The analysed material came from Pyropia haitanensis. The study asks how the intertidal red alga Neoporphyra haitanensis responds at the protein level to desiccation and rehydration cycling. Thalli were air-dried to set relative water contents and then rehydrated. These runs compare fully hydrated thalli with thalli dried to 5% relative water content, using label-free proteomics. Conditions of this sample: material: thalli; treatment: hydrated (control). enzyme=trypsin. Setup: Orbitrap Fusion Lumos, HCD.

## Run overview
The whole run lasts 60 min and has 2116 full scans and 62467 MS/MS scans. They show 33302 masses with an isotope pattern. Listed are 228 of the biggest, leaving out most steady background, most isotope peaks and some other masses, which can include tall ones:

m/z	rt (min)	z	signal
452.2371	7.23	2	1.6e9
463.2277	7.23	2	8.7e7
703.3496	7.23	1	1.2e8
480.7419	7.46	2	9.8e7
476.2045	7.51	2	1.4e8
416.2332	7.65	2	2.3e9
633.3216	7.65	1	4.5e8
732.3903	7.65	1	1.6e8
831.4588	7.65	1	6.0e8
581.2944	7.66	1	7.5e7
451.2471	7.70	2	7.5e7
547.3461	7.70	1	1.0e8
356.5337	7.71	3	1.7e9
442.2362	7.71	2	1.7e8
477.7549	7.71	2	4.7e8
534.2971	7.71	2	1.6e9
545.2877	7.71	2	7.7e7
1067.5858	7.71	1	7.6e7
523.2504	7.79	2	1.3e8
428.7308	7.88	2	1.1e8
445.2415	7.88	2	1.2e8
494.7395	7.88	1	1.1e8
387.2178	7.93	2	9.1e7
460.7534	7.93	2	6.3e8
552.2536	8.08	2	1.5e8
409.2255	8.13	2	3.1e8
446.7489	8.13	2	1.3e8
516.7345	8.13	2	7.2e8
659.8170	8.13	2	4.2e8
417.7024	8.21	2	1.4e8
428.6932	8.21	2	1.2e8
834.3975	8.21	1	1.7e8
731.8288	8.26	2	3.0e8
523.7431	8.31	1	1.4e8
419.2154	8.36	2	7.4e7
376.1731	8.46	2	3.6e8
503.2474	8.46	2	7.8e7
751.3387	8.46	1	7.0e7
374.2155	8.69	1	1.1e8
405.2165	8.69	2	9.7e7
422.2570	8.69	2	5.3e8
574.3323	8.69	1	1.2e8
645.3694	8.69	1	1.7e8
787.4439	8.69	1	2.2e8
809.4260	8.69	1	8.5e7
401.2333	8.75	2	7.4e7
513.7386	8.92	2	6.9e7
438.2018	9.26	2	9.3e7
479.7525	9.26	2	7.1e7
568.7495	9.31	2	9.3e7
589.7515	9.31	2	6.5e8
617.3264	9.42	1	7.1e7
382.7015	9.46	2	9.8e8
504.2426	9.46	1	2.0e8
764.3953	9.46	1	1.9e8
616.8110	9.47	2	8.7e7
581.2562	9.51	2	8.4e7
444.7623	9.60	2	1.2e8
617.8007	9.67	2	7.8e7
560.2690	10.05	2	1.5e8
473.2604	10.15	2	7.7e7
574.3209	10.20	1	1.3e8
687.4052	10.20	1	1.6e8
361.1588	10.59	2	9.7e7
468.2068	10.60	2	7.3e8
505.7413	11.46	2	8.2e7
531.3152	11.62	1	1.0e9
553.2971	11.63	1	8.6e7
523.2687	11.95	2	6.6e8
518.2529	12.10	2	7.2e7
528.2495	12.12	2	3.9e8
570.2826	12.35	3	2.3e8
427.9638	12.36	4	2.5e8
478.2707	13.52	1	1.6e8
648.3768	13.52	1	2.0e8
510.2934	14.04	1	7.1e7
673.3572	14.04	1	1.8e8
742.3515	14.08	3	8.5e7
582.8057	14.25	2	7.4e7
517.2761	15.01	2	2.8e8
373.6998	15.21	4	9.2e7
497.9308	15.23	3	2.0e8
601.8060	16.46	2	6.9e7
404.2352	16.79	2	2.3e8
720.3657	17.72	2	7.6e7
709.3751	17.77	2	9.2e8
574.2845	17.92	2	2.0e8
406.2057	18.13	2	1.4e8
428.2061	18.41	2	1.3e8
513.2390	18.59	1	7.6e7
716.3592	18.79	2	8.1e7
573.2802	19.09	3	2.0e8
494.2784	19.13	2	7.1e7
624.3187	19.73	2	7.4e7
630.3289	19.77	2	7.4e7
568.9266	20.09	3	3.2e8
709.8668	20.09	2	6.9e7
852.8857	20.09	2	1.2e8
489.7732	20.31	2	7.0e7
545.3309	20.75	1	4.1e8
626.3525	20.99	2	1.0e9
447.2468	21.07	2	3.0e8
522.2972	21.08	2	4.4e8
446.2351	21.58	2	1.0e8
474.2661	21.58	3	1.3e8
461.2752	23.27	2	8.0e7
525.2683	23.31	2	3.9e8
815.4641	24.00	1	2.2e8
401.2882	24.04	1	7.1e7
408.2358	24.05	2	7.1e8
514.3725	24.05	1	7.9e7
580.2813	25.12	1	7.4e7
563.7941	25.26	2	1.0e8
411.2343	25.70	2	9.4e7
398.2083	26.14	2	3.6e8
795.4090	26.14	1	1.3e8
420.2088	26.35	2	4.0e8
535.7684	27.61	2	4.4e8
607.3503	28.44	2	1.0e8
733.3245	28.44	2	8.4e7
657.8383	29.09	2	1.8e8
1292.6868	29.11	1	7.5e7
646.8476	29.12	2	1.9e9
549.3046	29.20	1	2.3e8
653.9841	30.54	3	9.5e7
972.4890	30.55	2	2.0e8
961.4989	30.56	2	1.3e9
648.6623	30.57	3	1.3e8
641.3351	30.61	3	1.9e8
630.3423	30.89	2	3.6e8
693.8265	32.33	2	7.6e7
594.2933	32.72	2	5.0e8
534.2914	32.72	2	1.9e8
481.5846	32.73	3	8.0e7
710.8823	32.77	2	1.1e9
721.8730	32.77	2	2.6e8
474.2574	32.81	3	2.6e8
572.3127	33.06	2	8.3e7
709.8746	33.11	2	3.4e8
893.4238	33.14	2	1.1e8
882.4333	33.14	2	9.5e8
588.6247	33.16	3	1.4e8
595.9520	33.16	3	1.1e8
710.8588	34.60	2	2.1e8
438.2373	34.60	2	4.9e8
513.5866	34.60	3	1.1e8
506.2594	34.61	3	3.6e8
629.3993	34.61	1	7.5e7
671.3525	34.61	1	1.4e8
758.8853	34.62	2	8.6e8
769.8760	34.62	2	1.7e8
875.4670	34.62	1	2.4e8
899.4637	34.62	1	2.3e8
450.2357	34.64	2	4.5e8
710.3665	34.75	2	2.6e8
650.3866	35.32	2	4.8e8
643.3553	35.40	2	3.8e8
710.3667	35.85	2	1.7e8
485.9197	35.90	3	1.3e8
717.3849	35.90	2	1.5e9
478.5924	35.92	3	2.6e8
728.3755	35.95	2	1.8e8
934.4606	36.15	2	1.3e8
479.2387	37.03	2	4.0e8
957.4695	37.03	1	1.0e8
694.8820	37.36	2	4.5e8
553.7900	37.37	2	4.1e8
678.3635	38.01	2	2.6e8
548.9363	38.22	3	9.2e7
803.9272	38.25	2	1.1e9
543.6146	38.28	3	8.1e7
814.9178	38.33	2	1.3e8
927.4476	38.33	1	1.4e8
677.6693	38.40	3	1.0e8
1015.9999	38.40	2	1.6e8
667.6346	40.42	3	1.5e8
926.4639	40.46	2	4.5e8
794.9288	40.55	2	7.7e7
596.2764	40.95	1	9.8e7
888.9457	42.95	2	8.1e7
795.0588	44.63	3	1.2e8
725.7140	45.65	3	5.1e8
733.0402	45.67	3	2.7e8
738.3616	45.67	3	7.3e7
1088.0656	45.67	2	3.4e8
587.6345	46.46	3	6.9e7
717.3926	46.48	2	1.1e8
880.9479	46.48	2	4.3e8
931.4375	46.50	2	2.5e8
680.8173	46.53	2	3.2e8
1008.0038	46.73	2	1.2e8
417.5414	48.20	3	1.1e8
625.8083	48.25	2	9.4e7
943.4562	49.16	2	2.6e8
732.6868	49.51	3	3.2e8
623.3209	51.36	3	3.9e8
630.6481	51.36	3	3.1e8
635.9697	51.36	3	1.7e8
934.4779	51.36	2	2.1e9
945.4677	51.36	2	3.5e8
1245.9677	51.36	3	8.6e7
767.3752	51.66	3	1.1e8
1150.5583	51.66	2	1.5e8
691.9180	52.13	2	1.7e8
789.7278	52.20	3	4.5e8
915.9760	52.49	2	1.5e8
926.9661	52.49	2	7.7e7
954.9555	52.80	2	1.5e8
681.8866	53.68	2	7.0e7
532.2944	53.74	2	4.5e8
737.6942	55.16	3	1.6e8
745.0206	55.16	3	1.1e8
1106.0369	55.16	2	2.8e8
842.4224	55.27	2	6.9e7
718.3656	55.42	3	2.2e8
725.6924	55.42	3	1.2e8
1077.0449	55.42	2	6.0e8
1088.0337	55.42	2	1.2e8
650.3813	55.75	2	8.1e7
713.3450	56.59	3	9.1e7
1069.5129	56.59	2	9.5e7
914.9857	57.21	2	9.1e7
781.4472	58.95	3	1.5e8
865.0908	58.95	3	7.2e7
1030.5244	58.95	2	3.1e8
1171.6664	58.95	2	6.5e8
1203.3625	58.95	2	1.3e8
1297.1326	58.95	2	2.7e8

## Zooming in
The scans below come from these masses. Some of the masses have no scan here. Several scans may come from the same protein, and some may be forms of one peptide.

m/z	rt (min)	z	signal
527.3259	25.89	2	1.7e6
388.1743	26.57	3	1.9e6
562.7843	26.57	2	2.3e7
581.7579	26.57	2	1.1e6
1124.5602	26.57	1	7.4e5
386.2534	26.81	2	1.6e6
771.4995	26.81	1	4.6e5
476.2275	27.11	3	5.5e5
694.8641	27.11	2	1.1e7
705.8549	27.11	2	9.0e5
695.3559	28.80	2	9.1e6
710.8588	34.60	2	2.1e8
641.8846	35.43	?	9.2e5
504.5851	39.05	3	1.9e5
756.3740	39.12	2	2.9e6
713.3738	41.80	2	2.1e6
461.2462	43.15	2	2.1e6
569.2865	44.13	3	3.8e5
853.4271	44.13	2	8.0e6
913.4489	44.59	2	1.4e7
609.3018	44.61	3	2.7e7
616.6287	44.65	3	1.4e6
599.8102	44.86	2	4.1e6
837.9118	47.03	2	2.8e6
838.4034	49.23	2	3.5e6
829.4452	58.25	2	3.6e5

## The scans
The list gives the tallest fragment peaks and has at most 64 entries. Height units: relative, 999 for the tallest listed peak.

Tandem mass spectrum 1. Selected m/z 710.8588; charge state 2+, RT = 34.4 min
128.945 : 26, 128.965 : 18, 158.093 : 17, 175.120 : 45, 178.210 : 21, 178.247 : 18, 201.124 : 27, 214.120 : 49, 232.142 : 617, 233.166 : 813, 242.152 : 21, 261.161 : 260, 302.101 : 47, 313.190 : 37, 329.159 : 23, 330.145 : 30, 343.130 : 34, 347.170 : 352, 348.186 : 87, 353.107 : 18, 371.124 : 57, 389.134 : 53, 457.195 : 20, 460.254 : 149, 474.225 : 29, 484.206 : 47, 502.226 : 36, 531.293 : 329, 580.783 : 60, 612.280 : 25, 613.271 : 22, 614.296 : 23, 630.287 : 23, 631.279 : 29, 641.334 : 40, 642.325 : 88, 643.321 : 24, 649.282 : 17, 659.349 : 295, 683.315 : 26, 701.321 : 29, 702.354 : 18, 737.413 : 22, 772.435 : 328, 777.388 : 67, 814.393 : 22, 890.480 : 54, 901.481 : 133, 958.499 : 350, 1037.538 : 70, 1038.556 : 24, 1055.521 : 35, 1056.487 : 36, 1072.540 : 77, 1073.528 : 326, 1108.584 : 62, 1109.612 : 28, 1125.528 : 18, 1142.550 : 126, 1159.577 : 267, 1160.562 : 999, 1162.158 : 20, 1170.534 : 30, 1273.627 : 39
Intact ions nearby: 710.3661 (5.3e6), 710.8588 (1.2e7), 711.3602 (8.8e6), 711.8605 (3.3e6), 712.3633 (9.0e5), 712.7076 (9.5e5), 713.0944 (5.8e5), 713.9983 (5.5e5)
What each peak is: nothing assigned
Matches: none found

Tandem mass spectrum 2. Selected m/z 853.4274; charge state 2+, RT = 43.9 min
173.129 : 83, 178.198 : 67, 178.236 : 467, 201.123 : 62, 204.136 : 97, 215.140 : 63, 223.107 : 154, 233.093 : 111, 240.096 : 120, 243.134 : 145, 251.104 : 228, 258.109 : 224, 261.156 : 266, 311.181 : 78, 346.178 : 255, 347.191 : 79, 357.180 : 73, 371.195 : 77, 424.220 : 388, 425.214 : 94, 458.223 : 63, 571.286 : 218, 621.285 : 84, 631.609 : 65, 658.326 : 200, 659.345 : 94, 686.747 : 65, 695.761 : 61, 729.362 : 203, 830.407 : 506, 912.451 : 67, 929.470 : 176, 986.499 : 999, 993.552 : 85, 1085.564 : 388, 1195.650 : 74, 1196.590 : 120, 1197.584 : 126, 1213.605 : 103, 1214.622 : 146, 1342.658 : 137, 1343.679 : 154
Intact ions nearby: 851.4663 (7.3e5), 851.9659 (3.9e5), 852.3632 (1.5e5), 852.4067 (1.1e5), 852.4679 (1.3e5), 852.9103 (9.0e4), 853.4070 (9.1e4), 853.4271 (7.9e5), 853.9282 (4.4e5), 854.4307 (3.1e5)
What each peak is: 204.136 = y2 | 261.156 = y3 | 424.220 = y4 | 571.286 = y5 | 658.326 = y6 | 729.362 = y7 | 830.407 = y8 | 929.470 = y9 | 986.499 = y10 | 1085.564 = y11 | 1213.605 = y12 | 1342.658 = y13 | 251.104 = b2 | 621.285 = b5 | 912.451 = y9-17 | 1196.590 = y12-17 | 233.093 = b2-18 | 346.178 = b3-18 | 223.107 = a2 | 173.129 = internal SI-28 | 201.123 = internal SI | 215.140 = internal IE-28 | 240.096 = internal EQ-18 | 243.134 = internal IE | 258.109 = internal EQ | 357.180 = internal EQV | 371.195 = internal IEQ | 458.223 = internal SIEQ | 1197.584 = y12-17 M+1
Matches:
* YSIEQVGVTASFYGGK | 99%

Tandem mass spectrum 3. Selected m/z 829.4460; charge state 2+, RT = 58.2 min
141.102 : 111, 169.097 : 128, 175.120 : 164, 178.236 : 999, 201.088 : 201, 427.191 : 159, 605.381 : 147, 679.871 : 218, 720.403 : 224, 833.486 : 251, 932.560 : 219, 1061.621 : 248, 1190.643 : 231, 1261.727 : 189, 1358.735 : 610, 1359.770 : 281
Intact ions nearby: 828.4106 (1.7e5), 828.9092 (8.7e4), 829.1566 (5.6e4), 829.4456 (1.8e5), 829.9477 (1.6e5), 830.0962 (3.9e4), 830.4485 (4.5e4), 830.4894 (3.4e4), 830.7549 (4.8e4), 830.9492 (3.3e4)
What each peak is: 175.120 = y1 | 605.381 = y5 | 720.403 = y6 | 833.486 = y7 | 932.560 = y8 | 1190.643 = y10 | 1358.735 = y12 | 679.871 = y12(2+) | 201.088 = b2 | 141.102 = internal PA-28 | 169.097 = internal PA
Matches:
* EAVPAEEVIDFGLLR | 99%

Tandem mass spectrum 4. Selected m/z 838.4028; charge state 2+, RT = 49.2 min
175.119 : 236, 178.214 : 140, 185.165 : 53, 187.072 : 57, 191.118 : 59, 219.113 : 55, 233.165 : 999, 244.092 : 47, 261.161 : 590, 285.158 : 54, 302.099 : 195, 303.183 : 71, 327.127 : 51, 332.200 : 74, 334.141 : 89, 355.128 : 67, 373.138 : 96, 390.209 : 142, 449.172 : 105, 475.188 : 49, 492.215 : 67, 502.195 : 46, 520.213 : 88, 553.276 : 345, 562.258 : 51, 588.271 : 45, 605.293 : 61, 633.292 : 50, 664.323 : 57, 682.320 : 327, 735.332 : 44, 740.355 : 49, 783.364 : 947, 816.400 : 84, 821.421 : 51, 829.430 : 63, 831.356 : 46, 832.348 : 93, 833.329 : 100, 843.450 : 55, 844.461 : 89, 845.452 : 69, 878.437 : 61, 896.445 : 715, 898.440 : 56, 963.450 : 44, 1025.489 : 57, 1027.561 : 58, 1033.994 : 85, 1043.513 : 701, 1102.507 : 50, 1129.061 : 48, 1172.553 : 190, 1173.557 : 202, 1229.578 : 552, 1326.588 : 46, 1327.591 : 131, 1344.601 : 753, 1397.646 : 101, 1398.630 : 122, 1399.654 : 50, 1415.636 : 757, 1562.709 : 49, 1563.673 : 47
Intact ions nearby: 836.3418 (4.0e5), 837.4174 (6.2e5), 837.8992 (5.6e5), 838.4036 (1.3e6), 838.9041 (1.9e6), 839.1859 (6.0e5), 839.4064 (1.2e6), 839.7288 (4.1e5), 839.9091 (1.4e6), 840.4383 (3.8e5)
What each peak is: 175.119 = y1 | 303.183 = y3 | 390.209 = y4 | 553.276 = y5 | 682.320 = y6 | 783.364 = y7 | 896.445 = y8 | 1043.513 = y9 | 1172.553 = y10 | 1229.578 = y11 | 1344.601 = y12 | 1415.636 = y13 | 1562.709 = y14 | 261.161 = b2 | 332.200 = b3 | 633.292 = b6 | 878.437 = y8-18 | 1025.489 = y9-18 | 1326.588 = y12-18 | 1327.591 = y12-17 | 1397.646 = y13-18 | 1398.630 = y13-17 | 233.165 = a2 | 605.293 = a6 | 187.072 = internal AN[Deamidated] | 191.118 = internal FA-28 | 219.113 = internal FA | 244.092 = internal AN[Deamidated]G | 302.099 = internal N[Deamidated]GE | 334.141 = internal FAN[Deamidated] | 373.138 = internal AN[Deamidated]GE | 1173.557 = y10 M+1
Matches:
* LFAN[Deamidated]GEFLTEYSGAR | 99%

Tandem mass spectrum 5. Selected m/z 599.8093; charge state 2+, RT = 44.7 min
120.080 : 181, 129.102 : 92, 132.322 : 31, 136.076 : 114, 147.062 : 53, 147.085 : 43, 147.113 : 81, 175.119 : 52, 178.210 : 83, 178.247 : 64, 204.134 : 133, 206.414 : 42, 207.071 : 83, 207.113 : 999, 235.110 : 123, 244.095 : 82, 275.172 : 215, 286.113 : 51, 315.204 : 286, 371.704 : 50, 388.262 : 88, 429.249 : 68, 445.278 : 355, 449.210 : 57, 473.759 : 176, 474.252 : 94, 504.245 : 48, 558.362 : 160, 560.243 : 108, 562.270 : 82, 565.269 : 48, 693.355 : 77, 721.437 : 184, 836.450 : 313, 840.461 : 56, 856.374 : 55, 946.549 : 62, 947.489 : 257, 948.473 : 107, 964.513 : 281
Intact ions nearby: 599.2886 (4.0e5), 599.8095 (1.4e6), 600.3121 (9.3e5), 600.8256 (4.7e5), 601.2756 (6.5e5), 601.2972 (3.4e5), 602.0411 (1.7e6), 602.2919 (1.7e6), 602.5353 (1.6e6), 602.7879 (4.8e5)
What each peak is: 147.113 = y1 | 204.134 = y2 | 275.172 = y3 | 388.262 = y4 | 445.278 = y5 | 558.362 = y6 | 721.437 = y7 | 836.450 = y8 | 964.513 = y9 | 235.110 = b2 | 129.102 = y1-18 | 947.489 = y9-17 | 473.759 = y9-18(2+) | 474.252 = y9-17(2+) | 207.113 = a2 | 244.095 = internal QD | 120.080 = Imm-F | 136.076 = Imm-Y
Matches:
* SFQDYLGLAGK | 99%

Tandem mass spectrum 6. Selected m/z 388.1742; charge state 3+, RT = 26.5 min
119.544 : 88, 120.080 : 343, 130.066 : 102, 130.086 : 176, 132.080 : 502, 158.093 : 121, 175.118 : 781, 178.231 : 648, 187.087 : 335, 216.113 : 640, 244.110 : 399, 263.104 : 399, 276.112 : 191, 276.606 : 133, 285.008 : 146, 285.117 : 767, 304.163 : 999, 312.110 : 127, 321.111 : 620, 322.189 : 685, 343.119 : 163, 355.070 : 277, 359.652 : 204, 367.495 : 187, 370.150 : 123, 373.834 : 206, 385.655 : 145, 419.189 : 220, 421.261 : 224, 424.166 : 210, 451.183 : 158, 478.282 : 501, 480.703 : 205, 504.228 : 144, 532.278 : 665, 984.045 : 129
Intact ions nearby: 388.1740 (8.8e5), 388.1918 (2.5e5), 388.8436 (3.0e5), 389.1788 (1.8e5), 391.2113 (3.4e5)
What each peak is: 175.118 = y1 | 322.189 = y2 | 421.261 = y3 | 478.282 = y4 | 359.652 = y6(2+) | 424.166 = y7(2+) | 480.703 = y8(2+) | 158.093 = y1-17 | 120.080 = Imm-F
Matches:
* TTLESDGVFR + a calcium ion in place of two protons (+37.947 Da) (site open) | 90%

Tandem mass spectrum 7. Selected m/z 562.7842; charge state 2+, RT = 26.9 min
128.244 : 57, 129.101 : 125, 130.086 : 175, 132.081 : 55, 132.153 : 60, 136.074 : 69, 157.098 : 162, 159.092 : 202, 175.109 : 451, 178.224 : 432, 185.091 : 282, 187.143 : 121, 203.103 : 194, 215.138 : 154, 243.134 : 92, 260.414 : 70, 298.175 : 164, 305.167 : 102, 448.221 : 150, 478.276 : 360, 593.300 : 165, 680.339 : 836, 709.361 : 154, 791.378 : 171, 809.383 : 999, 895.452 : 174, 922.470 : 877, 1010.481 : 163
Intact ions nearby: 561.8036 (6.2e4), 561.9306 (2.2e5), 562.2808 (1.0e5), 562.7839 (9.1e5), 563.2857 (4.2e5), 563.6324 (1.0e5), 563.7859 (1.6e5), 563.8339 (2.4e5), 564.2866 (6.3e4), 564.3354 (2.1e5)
What each peak is: 478.276 = y4 | 593.300 = y5 | 680.339 = y6 | 809.383 = y7 | 922.470 = y8 | 203.103 = b2 | 791.378 = y7-18 | 185.091 = b2-18 | 298.175 = b3-18 | 175.109 = a2 | 129.101 = internal GV-28 | 157.098 = internal GV | 187.143 = internal TL-28 | 215.138 = internal TL | 243.134 = internal LE
Matches:
* TTLESDGVFR | 99%

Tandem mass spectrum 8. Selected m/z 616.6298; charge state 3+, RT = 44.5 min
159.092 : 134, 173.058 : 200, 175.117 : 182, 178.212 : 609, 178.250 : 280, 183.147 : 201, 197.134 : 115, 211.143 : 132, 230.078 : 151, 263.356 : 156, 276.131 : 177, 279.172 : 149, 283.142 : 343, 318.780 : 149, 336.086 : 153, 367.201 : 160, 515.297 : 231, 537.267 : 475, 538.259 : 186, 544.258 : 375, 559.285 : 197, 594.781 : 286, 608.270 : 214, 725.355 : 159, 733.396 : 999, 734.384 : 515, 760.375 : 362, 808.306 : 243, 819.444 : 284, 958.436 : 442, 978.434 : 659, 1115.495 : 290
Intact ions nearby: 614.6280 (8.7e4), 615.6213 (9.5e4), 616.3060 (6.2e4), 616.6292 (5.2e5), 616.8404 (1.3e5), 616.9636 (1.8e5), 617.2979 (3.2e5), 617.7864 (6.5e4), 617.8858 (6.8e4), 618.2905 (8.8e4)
What each peak is: 537.267 = y4 | 733.396 = y6 | 367.201 = y6(2+) | 760.375 = y13(2+) | 559.285 = y15(3+) | 173.058 = b2 | 230.078 = b3 | 978.434 = b10 | 1115.495 = b11 | 159.092 = Imm-W
Matches:
* GDGVAEAWLGHPVFQDK plus a sodium ion in place of a proton (+21.982 Da), site not determined | 40%

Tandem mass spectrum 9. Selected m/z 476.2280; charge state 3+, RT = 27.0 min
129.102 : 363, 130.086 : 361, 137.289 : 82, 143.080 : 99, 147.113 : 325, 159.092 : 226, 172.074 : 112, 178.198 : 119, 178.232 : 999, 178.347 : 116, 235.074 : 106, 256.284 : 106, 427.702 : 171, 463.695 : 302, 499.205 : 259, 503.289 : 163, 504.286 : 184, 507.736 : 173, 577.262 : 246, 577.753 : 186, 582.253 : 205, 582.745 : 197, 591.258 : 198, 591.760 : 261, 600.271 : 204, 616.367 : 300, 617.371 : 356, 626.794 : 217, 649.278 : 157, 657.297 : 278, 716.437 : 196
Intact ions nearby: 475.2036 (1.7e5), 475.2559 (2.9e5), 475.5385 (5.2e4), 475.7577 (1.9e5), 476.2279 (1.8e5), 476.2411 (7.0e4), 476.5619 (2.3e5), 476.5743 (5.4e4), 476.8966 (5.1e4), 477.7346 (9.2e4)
What each peak is: 147.113 = y1 | 507.736 = y9(2+) | 600.271 = y11(2+) | 657.297 = y12(2+) | 129.102 = y1-18 | 130.086 = y1-17 | 591.258 = y11-18(2+) | 591.760 = y11-17(2+)
Matches:
* LNGQVFNDAPSVK with a calcium ion in place of two protons (+37.947 Da) (unlocalised) | 40%

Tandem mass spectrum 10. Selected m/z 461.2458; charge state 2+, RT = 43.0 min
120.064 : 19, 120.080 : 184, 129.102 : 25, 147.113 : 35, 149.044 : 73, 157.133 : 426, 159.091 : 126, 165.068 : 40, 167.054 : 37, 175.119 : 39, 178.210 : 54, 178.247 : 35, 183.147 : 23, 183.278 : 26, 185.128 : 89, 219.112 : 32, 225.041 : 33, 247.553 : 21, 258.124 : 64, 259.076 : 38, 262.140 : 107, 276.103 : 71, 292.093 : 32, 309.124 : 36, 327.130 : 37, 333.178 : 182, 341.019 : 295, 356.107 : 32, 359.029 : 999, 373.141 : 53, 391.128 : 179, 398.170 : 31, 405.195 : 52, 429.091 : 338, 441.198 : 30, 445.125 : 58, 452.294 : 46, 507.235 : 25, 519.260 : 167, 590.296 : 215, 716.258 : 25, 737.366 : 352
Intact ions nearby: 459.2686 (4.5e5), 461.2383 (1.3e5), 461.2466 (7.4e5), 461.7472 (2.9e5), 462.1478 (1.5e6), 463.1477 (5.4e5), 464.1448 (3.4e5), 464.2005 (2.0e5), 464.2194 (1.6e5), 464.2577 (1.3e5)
What each peak is: 147.113 = y1 | 262.140 = y2 | 333.178 = y3 | 519.260 = y4 | 590.296 = y5 | 737.366 = y6 | 185.128 = b2 | 129.102 = y1-18 | 157.133 = a2 | 405.195 = internal FAW | 120.080 = Imm-F | 159.091 = Imm-W
Matches:
* ALFAWADK | 99%

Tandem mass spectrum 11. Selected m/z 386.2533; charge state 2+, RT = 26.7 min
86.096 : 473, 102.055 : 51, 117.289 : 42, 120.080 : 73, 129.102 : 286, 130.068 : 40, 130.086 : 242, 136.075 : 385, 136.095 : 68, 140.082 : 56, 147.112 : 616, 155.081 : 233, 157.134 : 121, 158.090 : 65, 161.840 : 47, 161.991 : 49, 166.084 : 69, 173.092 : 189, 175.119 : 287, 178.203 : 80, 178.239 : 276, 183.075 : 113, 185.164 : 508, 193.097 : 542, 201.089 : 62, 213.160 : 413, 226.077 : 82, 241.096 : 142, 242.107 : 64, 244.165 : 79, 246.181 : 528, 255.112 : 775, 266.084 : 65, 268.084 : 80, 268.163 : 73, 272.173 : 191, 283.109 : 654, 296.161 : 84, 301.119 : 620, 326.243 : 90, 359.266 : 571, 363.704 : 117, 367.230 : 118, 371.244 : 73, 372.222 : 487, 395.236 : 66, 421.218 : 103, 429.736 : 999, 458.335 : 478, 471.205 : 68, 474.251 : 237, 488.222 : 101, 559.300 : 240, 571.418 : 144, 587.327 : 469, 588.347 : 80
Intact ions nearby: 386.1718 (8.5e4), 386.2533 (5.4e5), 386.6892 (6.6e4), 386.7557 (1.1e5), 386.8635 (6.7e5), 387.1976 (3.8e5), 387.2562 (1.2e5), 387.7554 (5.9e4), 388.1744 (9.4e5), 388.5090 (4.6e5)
What each peak is: 147.112 = y1 | 246.181 = y2 | 359.266 = y3 | 458.335 = y4 | 571.418 = y5 | 201.089 = b2 | 129.102 = y1-18 | 130.086 = y1-17 | 183.075 = b2-18 | 296.161 = b3-18 | 102.055 = a1 | 173.092 = a2 | 326.243 = internal LVL | 86.096 = Imm-L/I
Matches:
* EALVLVK | 95%

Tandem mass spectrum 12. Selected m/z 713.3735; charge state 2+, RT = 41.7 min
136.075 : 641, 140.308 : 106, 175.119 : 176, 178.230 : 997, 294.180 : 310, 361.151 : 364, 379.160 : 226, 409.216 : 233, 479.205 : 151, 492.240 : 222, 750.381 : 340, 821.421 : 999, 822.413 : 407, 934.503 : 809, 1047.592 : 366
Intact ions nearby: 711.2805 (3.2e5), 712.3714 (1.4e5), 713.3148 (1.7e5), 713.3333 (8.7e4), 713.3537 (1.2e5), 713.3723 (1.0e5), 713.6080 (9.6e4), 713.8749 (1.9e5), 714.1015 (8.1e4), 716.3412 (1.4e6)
What each peak is: 294.180 = y2 | 409.216 = y3 | 750.381 = y6 | 821.421 = y7 | 934.503 = y8 | 1047.592 = y9 | 379.160 = b3 | 492.240 = b4 | 361.151 = b3-18 | 136.075 = Imm-Y
Matches:
* YSQLIANNLDFK | 99%

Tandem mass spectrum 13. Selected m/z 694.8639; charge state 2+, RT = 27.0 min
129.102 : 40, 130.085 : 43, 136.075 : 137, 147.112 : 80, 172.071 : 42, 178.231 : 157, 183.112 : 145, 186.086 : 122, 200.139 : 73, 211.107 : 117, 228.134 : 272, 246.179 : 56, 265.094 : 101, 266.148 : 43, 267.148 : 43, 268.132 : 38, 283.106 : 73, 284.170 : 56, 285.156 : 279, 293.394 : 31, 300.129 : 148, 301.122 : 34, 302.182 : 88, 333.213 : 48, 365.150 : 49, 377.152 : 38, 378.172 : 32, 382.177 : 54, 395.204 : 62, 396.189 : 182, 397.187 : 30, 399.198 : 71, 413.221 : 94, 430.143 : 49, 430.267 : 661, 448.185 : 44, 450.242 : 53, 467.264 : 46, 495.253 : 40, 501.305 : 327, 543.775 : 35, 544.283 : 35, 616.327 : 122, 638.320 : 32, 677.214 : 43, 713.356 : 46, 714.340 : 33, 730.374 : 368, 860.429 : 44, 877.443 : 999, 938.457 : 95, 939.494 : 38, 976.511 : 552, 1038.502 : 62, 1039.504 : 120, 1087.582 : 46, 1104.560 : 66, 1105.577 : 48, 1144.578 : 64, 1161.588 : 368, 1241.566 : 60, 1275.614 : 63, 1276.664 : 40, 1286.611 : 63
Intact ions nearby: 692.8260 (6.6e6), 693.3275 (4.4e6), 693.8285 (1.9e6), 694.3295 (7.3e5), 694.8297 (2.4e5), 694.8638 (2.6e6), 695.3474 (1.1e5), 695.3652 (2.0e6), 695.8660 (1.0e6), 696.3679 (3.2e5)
What each peak is: 147.112 = y1 | 246.179 = y2 | 333.213 = y3 | 430.267 = y4 | 501.305 = y5 | 616.327 = y6 | 730.374 = y7 | 877.443 = y8 | 976.511 = y9 | 1104.560 = y10 | 1161.588 = y11 | 1275.614 = y12 | 638.320 = y12(2+) | 228.134 = b2 | 285.156 = b3 | 413.221 = b4 | 129.102 = y1-18 | 130.085 = y1-17 | 713.356 = y7-17 | 860.429 = y8-17 | 543.775 = y10-18(2+) | 544.283 = y10-17(2+) | 1144.578 = y11-17 | 211.107 = b2-17 | 267.148 = b3-18 | 268.132 = b3-17 | 395.204 = b4-18 | 396.189 = b4-17 | 495.253 = b5-17 | 1038.502 = b10-18 | 200.139 = a2 | 172.071 = internal NG | 186.086 = internal GQ | 300.129 = internal NGQ | 399.198 = internal NGQV | 448.185 = internal FNDA
Matches:
* LNGQVFNDAPSVK | 99%

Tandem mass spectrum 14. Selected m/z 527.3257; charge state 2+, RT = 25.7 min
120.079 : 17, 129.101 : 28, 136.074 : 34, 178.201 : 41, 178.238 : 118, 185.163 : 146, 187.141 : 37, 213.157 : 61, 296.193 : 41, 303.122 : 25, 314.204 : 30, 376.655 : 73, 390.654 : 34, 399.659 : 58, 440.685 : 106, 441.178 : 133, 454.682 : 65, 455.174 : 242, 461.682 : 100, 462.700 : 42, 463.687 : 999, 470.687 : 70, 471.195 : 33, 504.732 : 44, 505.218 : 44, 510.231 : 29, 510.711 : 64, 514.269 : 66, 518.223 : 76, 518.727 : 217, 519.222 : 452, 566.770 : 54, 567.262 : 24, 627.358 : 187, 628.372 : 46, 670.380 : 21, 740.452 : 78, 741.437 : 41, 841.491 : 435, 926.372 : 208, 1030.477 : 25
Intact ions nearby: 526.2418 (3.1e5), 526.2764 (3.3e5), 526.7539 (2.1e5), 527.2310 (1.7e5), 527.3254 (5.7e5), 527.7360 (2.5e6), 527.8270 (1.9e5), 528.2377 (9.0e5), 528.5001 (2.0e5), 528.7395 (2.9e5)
What each peak is: 514.269 = y4 | 627.358 = y5 | 740.452 = y6 | 841.491 = y7 | 213.157 = b2 | 314.204 = b3 | 296.193 = b3-18 | 185.163 = a2
Matches:
* IVTIIQNPR | 65%

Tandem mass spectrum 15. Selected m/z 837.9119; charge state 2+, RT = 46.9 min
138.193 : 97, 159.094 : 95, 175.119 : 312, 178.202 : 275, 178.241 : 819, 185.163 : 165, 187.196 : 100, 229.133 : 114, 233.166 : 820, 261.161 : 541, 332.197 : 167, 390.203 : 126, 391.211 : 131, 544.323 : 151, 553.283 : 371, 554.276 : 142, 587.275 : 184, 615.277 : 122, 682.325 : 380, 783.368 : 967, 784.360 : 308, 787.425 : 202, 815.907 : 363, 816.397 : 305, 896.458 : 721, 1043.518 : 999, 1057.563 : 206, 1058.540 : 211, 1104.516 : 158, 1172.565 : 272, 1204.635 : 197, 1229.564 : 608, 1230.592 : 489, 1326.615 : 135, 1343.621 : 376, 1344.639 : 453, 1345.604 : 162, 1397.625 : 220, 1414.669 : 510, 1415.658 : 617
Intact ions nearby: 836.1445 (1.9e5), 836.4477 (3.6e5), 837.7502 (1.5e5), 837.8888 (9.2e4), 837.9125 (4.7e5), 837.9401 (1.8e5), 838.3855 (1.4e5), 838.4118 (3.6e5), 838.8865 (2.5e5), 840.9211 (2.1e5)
Relative to scan 4, this peptide measures about 0.98 Da lighter. The peaks in common include scan 4's y4, y5, y6, y7, y8, y9, y10 and y11. Shifted by that mass: that scan's y12 to 1343.621, y13 to 1414.669.
What each peak is: 175.119 = y1 | 390.203 = y4 | 553.283 = y5 | 682.325 = y6 | 783.368 = y7 | 896.458 = y8 | 1043.518 = y9 | 1172.565 = y10 | 1229.564 = y11 | 1343.621 = y12 | 1414.669 = y13 | 261.161 = b2 | 332.197 = b3 | 229.133 = y2-17 | 1326.615 = y12-17 | 1397.625 = y13-17 | 615.277 = b6-17 | 1104.516 = b10-18 | 233.166 = a2
Matches:
* LFANGEFLTEYSGAR | 99%

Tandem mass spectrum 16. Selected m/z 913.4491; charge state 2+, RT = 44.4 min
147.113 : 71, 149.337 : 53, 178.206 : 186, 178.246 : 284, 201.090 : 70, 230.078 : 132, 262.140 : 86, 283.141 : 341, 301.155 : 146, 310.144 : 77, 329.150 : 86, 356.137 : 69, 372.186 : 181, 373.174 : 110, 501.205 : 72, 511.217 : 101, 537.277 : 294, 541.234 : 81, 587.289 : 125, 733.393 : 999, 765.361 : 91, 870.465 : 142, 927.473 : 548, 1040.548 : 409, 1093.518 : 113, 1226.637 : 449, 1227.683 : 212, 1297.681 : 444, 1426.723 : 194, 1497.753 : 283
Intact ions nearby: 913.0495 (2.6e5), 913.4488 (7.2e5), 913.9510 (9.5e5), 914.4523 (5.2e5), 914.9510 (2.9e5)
What each peak is: 147.113 = y1 | 262.140 = y2 | 537.277 = y4 | 733.393 = y6 | 927.473 = y8 | 1040.548 = y9 | 1226.637 = y10 | 1297.681 = y11 | 1426.723 = y12 | 1497.753 = y13 | 230.078 = b3 | 329.150 = b4 | 1093.518 = b11 | 372.186 = y3-18 | 373.174 = y3-17 | 511.217 = b6-18 | 301.155 = a4 | 587.289 = internal PVFQD
Matches:
* GDGVAEAWLGHPVFQDK | 99%

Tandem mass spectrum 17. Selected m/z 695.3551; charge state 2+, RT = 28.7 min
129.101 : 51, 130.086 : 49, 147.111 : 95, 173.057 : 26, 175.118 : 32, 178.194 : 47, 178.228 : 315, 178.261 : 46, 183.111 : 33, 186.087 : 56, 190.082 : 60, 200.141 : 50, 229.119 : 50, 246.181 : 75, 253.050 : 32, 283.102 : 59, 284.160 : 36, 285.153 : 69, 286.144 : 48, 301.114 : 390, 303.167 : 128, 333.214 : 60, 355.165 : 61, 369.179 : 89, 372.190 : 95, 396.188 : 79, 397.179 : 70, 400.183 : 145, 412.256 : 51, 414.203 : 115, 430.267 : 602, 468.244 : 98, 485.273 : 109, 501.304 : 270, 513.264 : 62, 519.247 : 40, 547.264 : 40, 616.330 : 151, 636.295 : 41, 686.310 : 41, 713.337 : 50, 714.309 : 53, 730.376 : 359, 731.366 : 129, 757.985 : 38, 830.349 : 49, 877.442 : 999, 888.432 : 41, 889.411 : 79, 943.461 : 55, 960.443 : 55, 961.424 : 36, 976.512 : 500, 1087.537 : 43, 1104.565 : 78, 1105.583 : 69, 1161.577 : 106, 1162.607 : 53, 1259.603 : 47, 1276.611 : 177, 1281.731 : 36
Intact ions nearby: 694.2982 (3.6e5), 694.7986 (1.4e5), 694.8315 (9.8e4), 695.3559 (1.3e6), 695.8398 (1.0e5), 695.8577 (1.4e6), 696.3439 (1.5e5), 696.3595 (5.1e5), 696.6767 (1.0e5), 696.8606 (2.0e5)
Relative to scan 13, this peptide measures about 0.98 Da heavier. Shared peaks include that scan's y4, y5, y6, y7, y8, y9, y10 and y11. Shifted by that mass: that scan's b2 to 229.119, b3 to 286.144, b4 to 414.203, y12 to 1276.611.
What each peak is: 147.111 = y1 | 246.181 = y2 | 333.214 = y3 | 430.267 = y4 | 501.304 = y5 | 616.330 = y6 | 730.376 = y7 | 877.442 = y8 | 976.512 = y9 | 1104.565 = y10 | 1161.577 = y11 | 1276.611 = y12 | 229.119 = b2 | 286.144 = b3 | 414.203 = b4 | 513.264 = b5 | 889.411 = b8 | 960.443 = b9 | 129.101 = y1-18 | 130.086 = y1-17 | 412.256 = y4-18 | 713.337 = y7-17 | 1087.537 = y10-17 | 1259.603 = y12-17 | 396.188 = b4-18 | 397.179 = b4-17 | 485.273 = a5 | 173.057 = internal N[Deamidated]G | 186.087 = internal GQ | 284.160 = internal PSV | 301.114 = internal N[Deamidated]GQ | 400.183 = internal N[Deamidated]GQV
Matches:
* LN[Deamidated]GQVFNDAPSVK | 99%

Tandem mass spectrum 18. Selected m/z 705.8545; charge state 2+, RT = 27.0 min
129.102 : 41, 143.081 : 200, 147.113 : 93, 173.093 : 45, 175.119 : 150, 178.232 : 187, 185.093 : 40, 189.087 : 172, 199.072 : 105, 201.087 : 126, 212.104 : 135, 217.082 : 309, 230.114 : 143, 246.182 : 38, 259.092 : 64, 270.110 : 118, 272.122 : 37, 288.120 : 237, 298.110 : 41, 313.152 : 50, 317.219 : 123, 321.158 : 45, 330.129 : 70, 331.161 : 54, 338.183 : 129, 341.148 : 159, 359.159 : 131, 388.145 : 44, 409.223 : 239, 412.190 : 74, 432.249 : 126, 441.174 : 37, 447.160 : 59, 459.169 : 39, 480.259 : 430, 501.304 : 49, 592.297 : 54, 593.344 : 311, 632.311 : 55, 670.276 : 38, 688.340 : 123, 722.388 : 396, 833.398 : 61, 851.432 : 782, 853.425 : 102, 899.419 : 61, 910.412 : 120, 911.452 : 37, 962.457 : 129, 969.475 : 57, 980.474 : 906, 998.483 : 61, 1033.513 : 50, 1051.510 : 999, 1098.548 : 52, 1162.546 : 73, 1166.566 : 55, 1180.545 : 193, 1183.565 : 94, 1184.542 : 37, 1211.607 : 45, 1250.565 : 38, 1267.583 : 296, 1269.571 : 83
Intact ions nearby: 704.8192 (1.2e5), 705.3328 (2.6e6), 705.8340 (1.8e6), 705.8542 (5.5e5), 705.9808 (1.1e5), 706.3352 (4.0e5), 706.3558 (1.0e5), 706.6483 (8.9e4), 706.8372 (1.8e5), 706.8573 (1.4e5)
Compared with scan 13, this peptide measures about 21.98 Da heavier. Recurring here: scan 13's y1, y2 and y5. Moved by the same mass: scan 13's y8 to 899.419, y9 to 998.483, y11 to 1183.565.
What each peak is: 147.113 = y1 | 246.182 = y2 | 501.304 = y5 | 899.419 = y8 | 998.483 = y9 | 1183.565 = y11 | 592.297 = y11(2+) | 910.412 = b8 | 129.102 = y1-18 | 980.474 = y9-18 | 1166.566 = y11-17
Matches:
* LNGQVFNDAPSVK + a sodium ion in place of a proton (+21.982 Da) (site open) | 90%

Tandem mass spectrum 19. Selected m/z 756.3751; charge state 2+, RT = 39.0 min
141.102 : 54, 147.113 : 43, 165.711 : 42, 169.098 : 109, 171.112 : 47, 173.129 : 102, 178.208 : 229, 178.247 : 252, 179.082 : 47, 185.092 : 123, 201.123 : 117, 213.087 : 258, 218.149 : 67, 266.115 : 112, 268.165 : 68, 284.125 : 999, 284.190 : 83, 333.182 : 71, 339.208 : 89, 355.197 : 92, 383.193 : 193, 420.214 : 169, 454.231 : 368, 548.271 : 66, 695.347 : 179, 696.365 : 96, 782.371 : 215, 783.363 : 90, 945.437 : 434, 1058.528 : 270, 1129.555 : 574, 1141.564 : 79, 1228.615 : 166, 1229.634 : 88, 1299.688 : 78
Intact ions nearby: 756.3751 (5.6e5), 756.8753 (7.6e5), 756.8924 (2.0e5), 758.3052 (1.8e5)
What each peak is: 147.113 = y1 | 218.149 = y2 | 333.182 = y3 | 420.214 = y4 | 548.271 = y5 | 695.347 = y6 | 782.371 = y7 | 945.437 = y8 | 1058.528 = y9 | 1129.555 = y10 | 1228.615 = y11 | 213.087 = b2 | 284.125 = b3 | 383.193 = b4 | 454.231 = b5 | 201.123 = y2-17 | 266.115 = b3-18 | 185.092 = a2 | 355.197 = a4 | 141.102 = internal PA-28 | 169.098 = internal PA | 171.112 = internal AV | 268.165 = internal PAV
Matches:
* DPAVAIYSFQSDAK | 99%

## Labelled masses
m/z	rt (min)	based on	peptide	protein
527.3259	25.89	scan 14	IVTIIQNPR (uncertain)	Uncharacterized protein (A0ACC3BYR5), if the peptide is right
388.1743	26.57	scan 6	TTLESDGVFR, carrying a calcium ion in place of two protons (+37.947 Da) at an undetermined site	psbB
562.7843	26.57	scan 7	TTLESDGVFR	psbB
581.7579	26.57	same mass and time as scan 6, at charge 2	TTLESDGVFR, carrying a calcium ion in place of two protons (+37.947 Da) at an undetermined site	psbB
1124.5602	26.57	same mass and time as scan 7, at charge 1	TTLESDGVFR	psbB
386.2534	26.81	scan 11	EALVLVK	Uncharacterized protein (A0ACC3BU52)
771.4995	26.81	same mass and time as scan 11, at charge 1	EALVLVK	Uncharacterized protein (A0ACC3BU52)
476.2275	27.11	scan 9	LNGQVFNDAPSVK with a calcium ion in place of two protons (+37.947 Da); the site is not settled (only a guess)	psbB, if the peptide is right
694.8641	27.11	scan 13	LNGQVFNDAPSVK	psbB
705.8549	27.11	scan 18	LNGQVFNDAPSVK with a sodium ion in place of a proton (+21.982 Da); the site is not settled	psbB
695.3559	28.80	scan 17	LN[Deamidated]GQVFNDAPSVK	psbB
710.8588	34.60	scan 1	unknown	-
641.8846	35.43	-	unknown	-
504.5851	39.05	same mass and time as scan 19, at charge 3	DPAVAIYSFQSDAK	Uncharacterized protein (A0ACC3BU52)
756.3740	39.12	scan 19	DPAVAIYSFQSDAK	Uncharacterized protein (A0ACC3BU52)
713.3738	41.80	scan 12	YSQLIANNLDFK	Uncharacterized protein (A0ACC3BYR5)
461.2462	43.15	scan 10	ALFAWADK	Uncharacterized protein (A0ACC3BU52)
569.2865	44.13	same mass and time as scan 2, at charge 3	YSIEQVGVTASFYGGK	psbB
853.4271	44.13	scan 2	YSIEQVGVTASFYGGK	psbB
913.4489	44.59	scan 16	GDGVAEAWLGHPVFQDK	psbB
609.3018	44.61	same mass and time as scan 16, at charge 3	GDGVAEAWLGHPVFQDK	psbB
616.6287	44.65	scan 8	GDGVAEAWLGHPVFQDK with a sodium ion in place of a proton (+21.982 Da); the site is not settled (only a guess)	psbB, if the peptide is right
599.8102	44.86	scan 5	SFQDYLGLAGK	Uncharacterized protein (A0ACC3BU52)
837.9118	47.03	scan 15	LFANGEFLTEYSGAR	Uncharacterized protein (A0ACC3BU52)
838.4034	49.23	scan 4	LFAN[Deamidated]GEFLTEYSGAR	Uncharacterized protein (A0ACC3BU52)
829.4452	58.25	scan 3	EAVPAEEVIDFGLLR	Uncharacterized protein (A0ACC3C108)

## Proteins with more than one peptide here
- Scans 2, 6, 7, 13, 16, 17 and 18: 4 peptides of Photosystem II CP47 reaction center protein (psbB, Q1XDG4, Pyropia yezoensis). These scans cover residues 333-349, 390-418 and 435-444 of its 509 residues. Scans 8 and 9 may belong here too.
- Scans 4, 5, 10, 11, 15 and 19: 5 peptides of Uncharacterized protein (I4F81_004157, A0ACC3BU52, Pyropia yezoensis). These scans cover residues 44-50, 104-118, 292-299 and 304-328 of its 501 residues.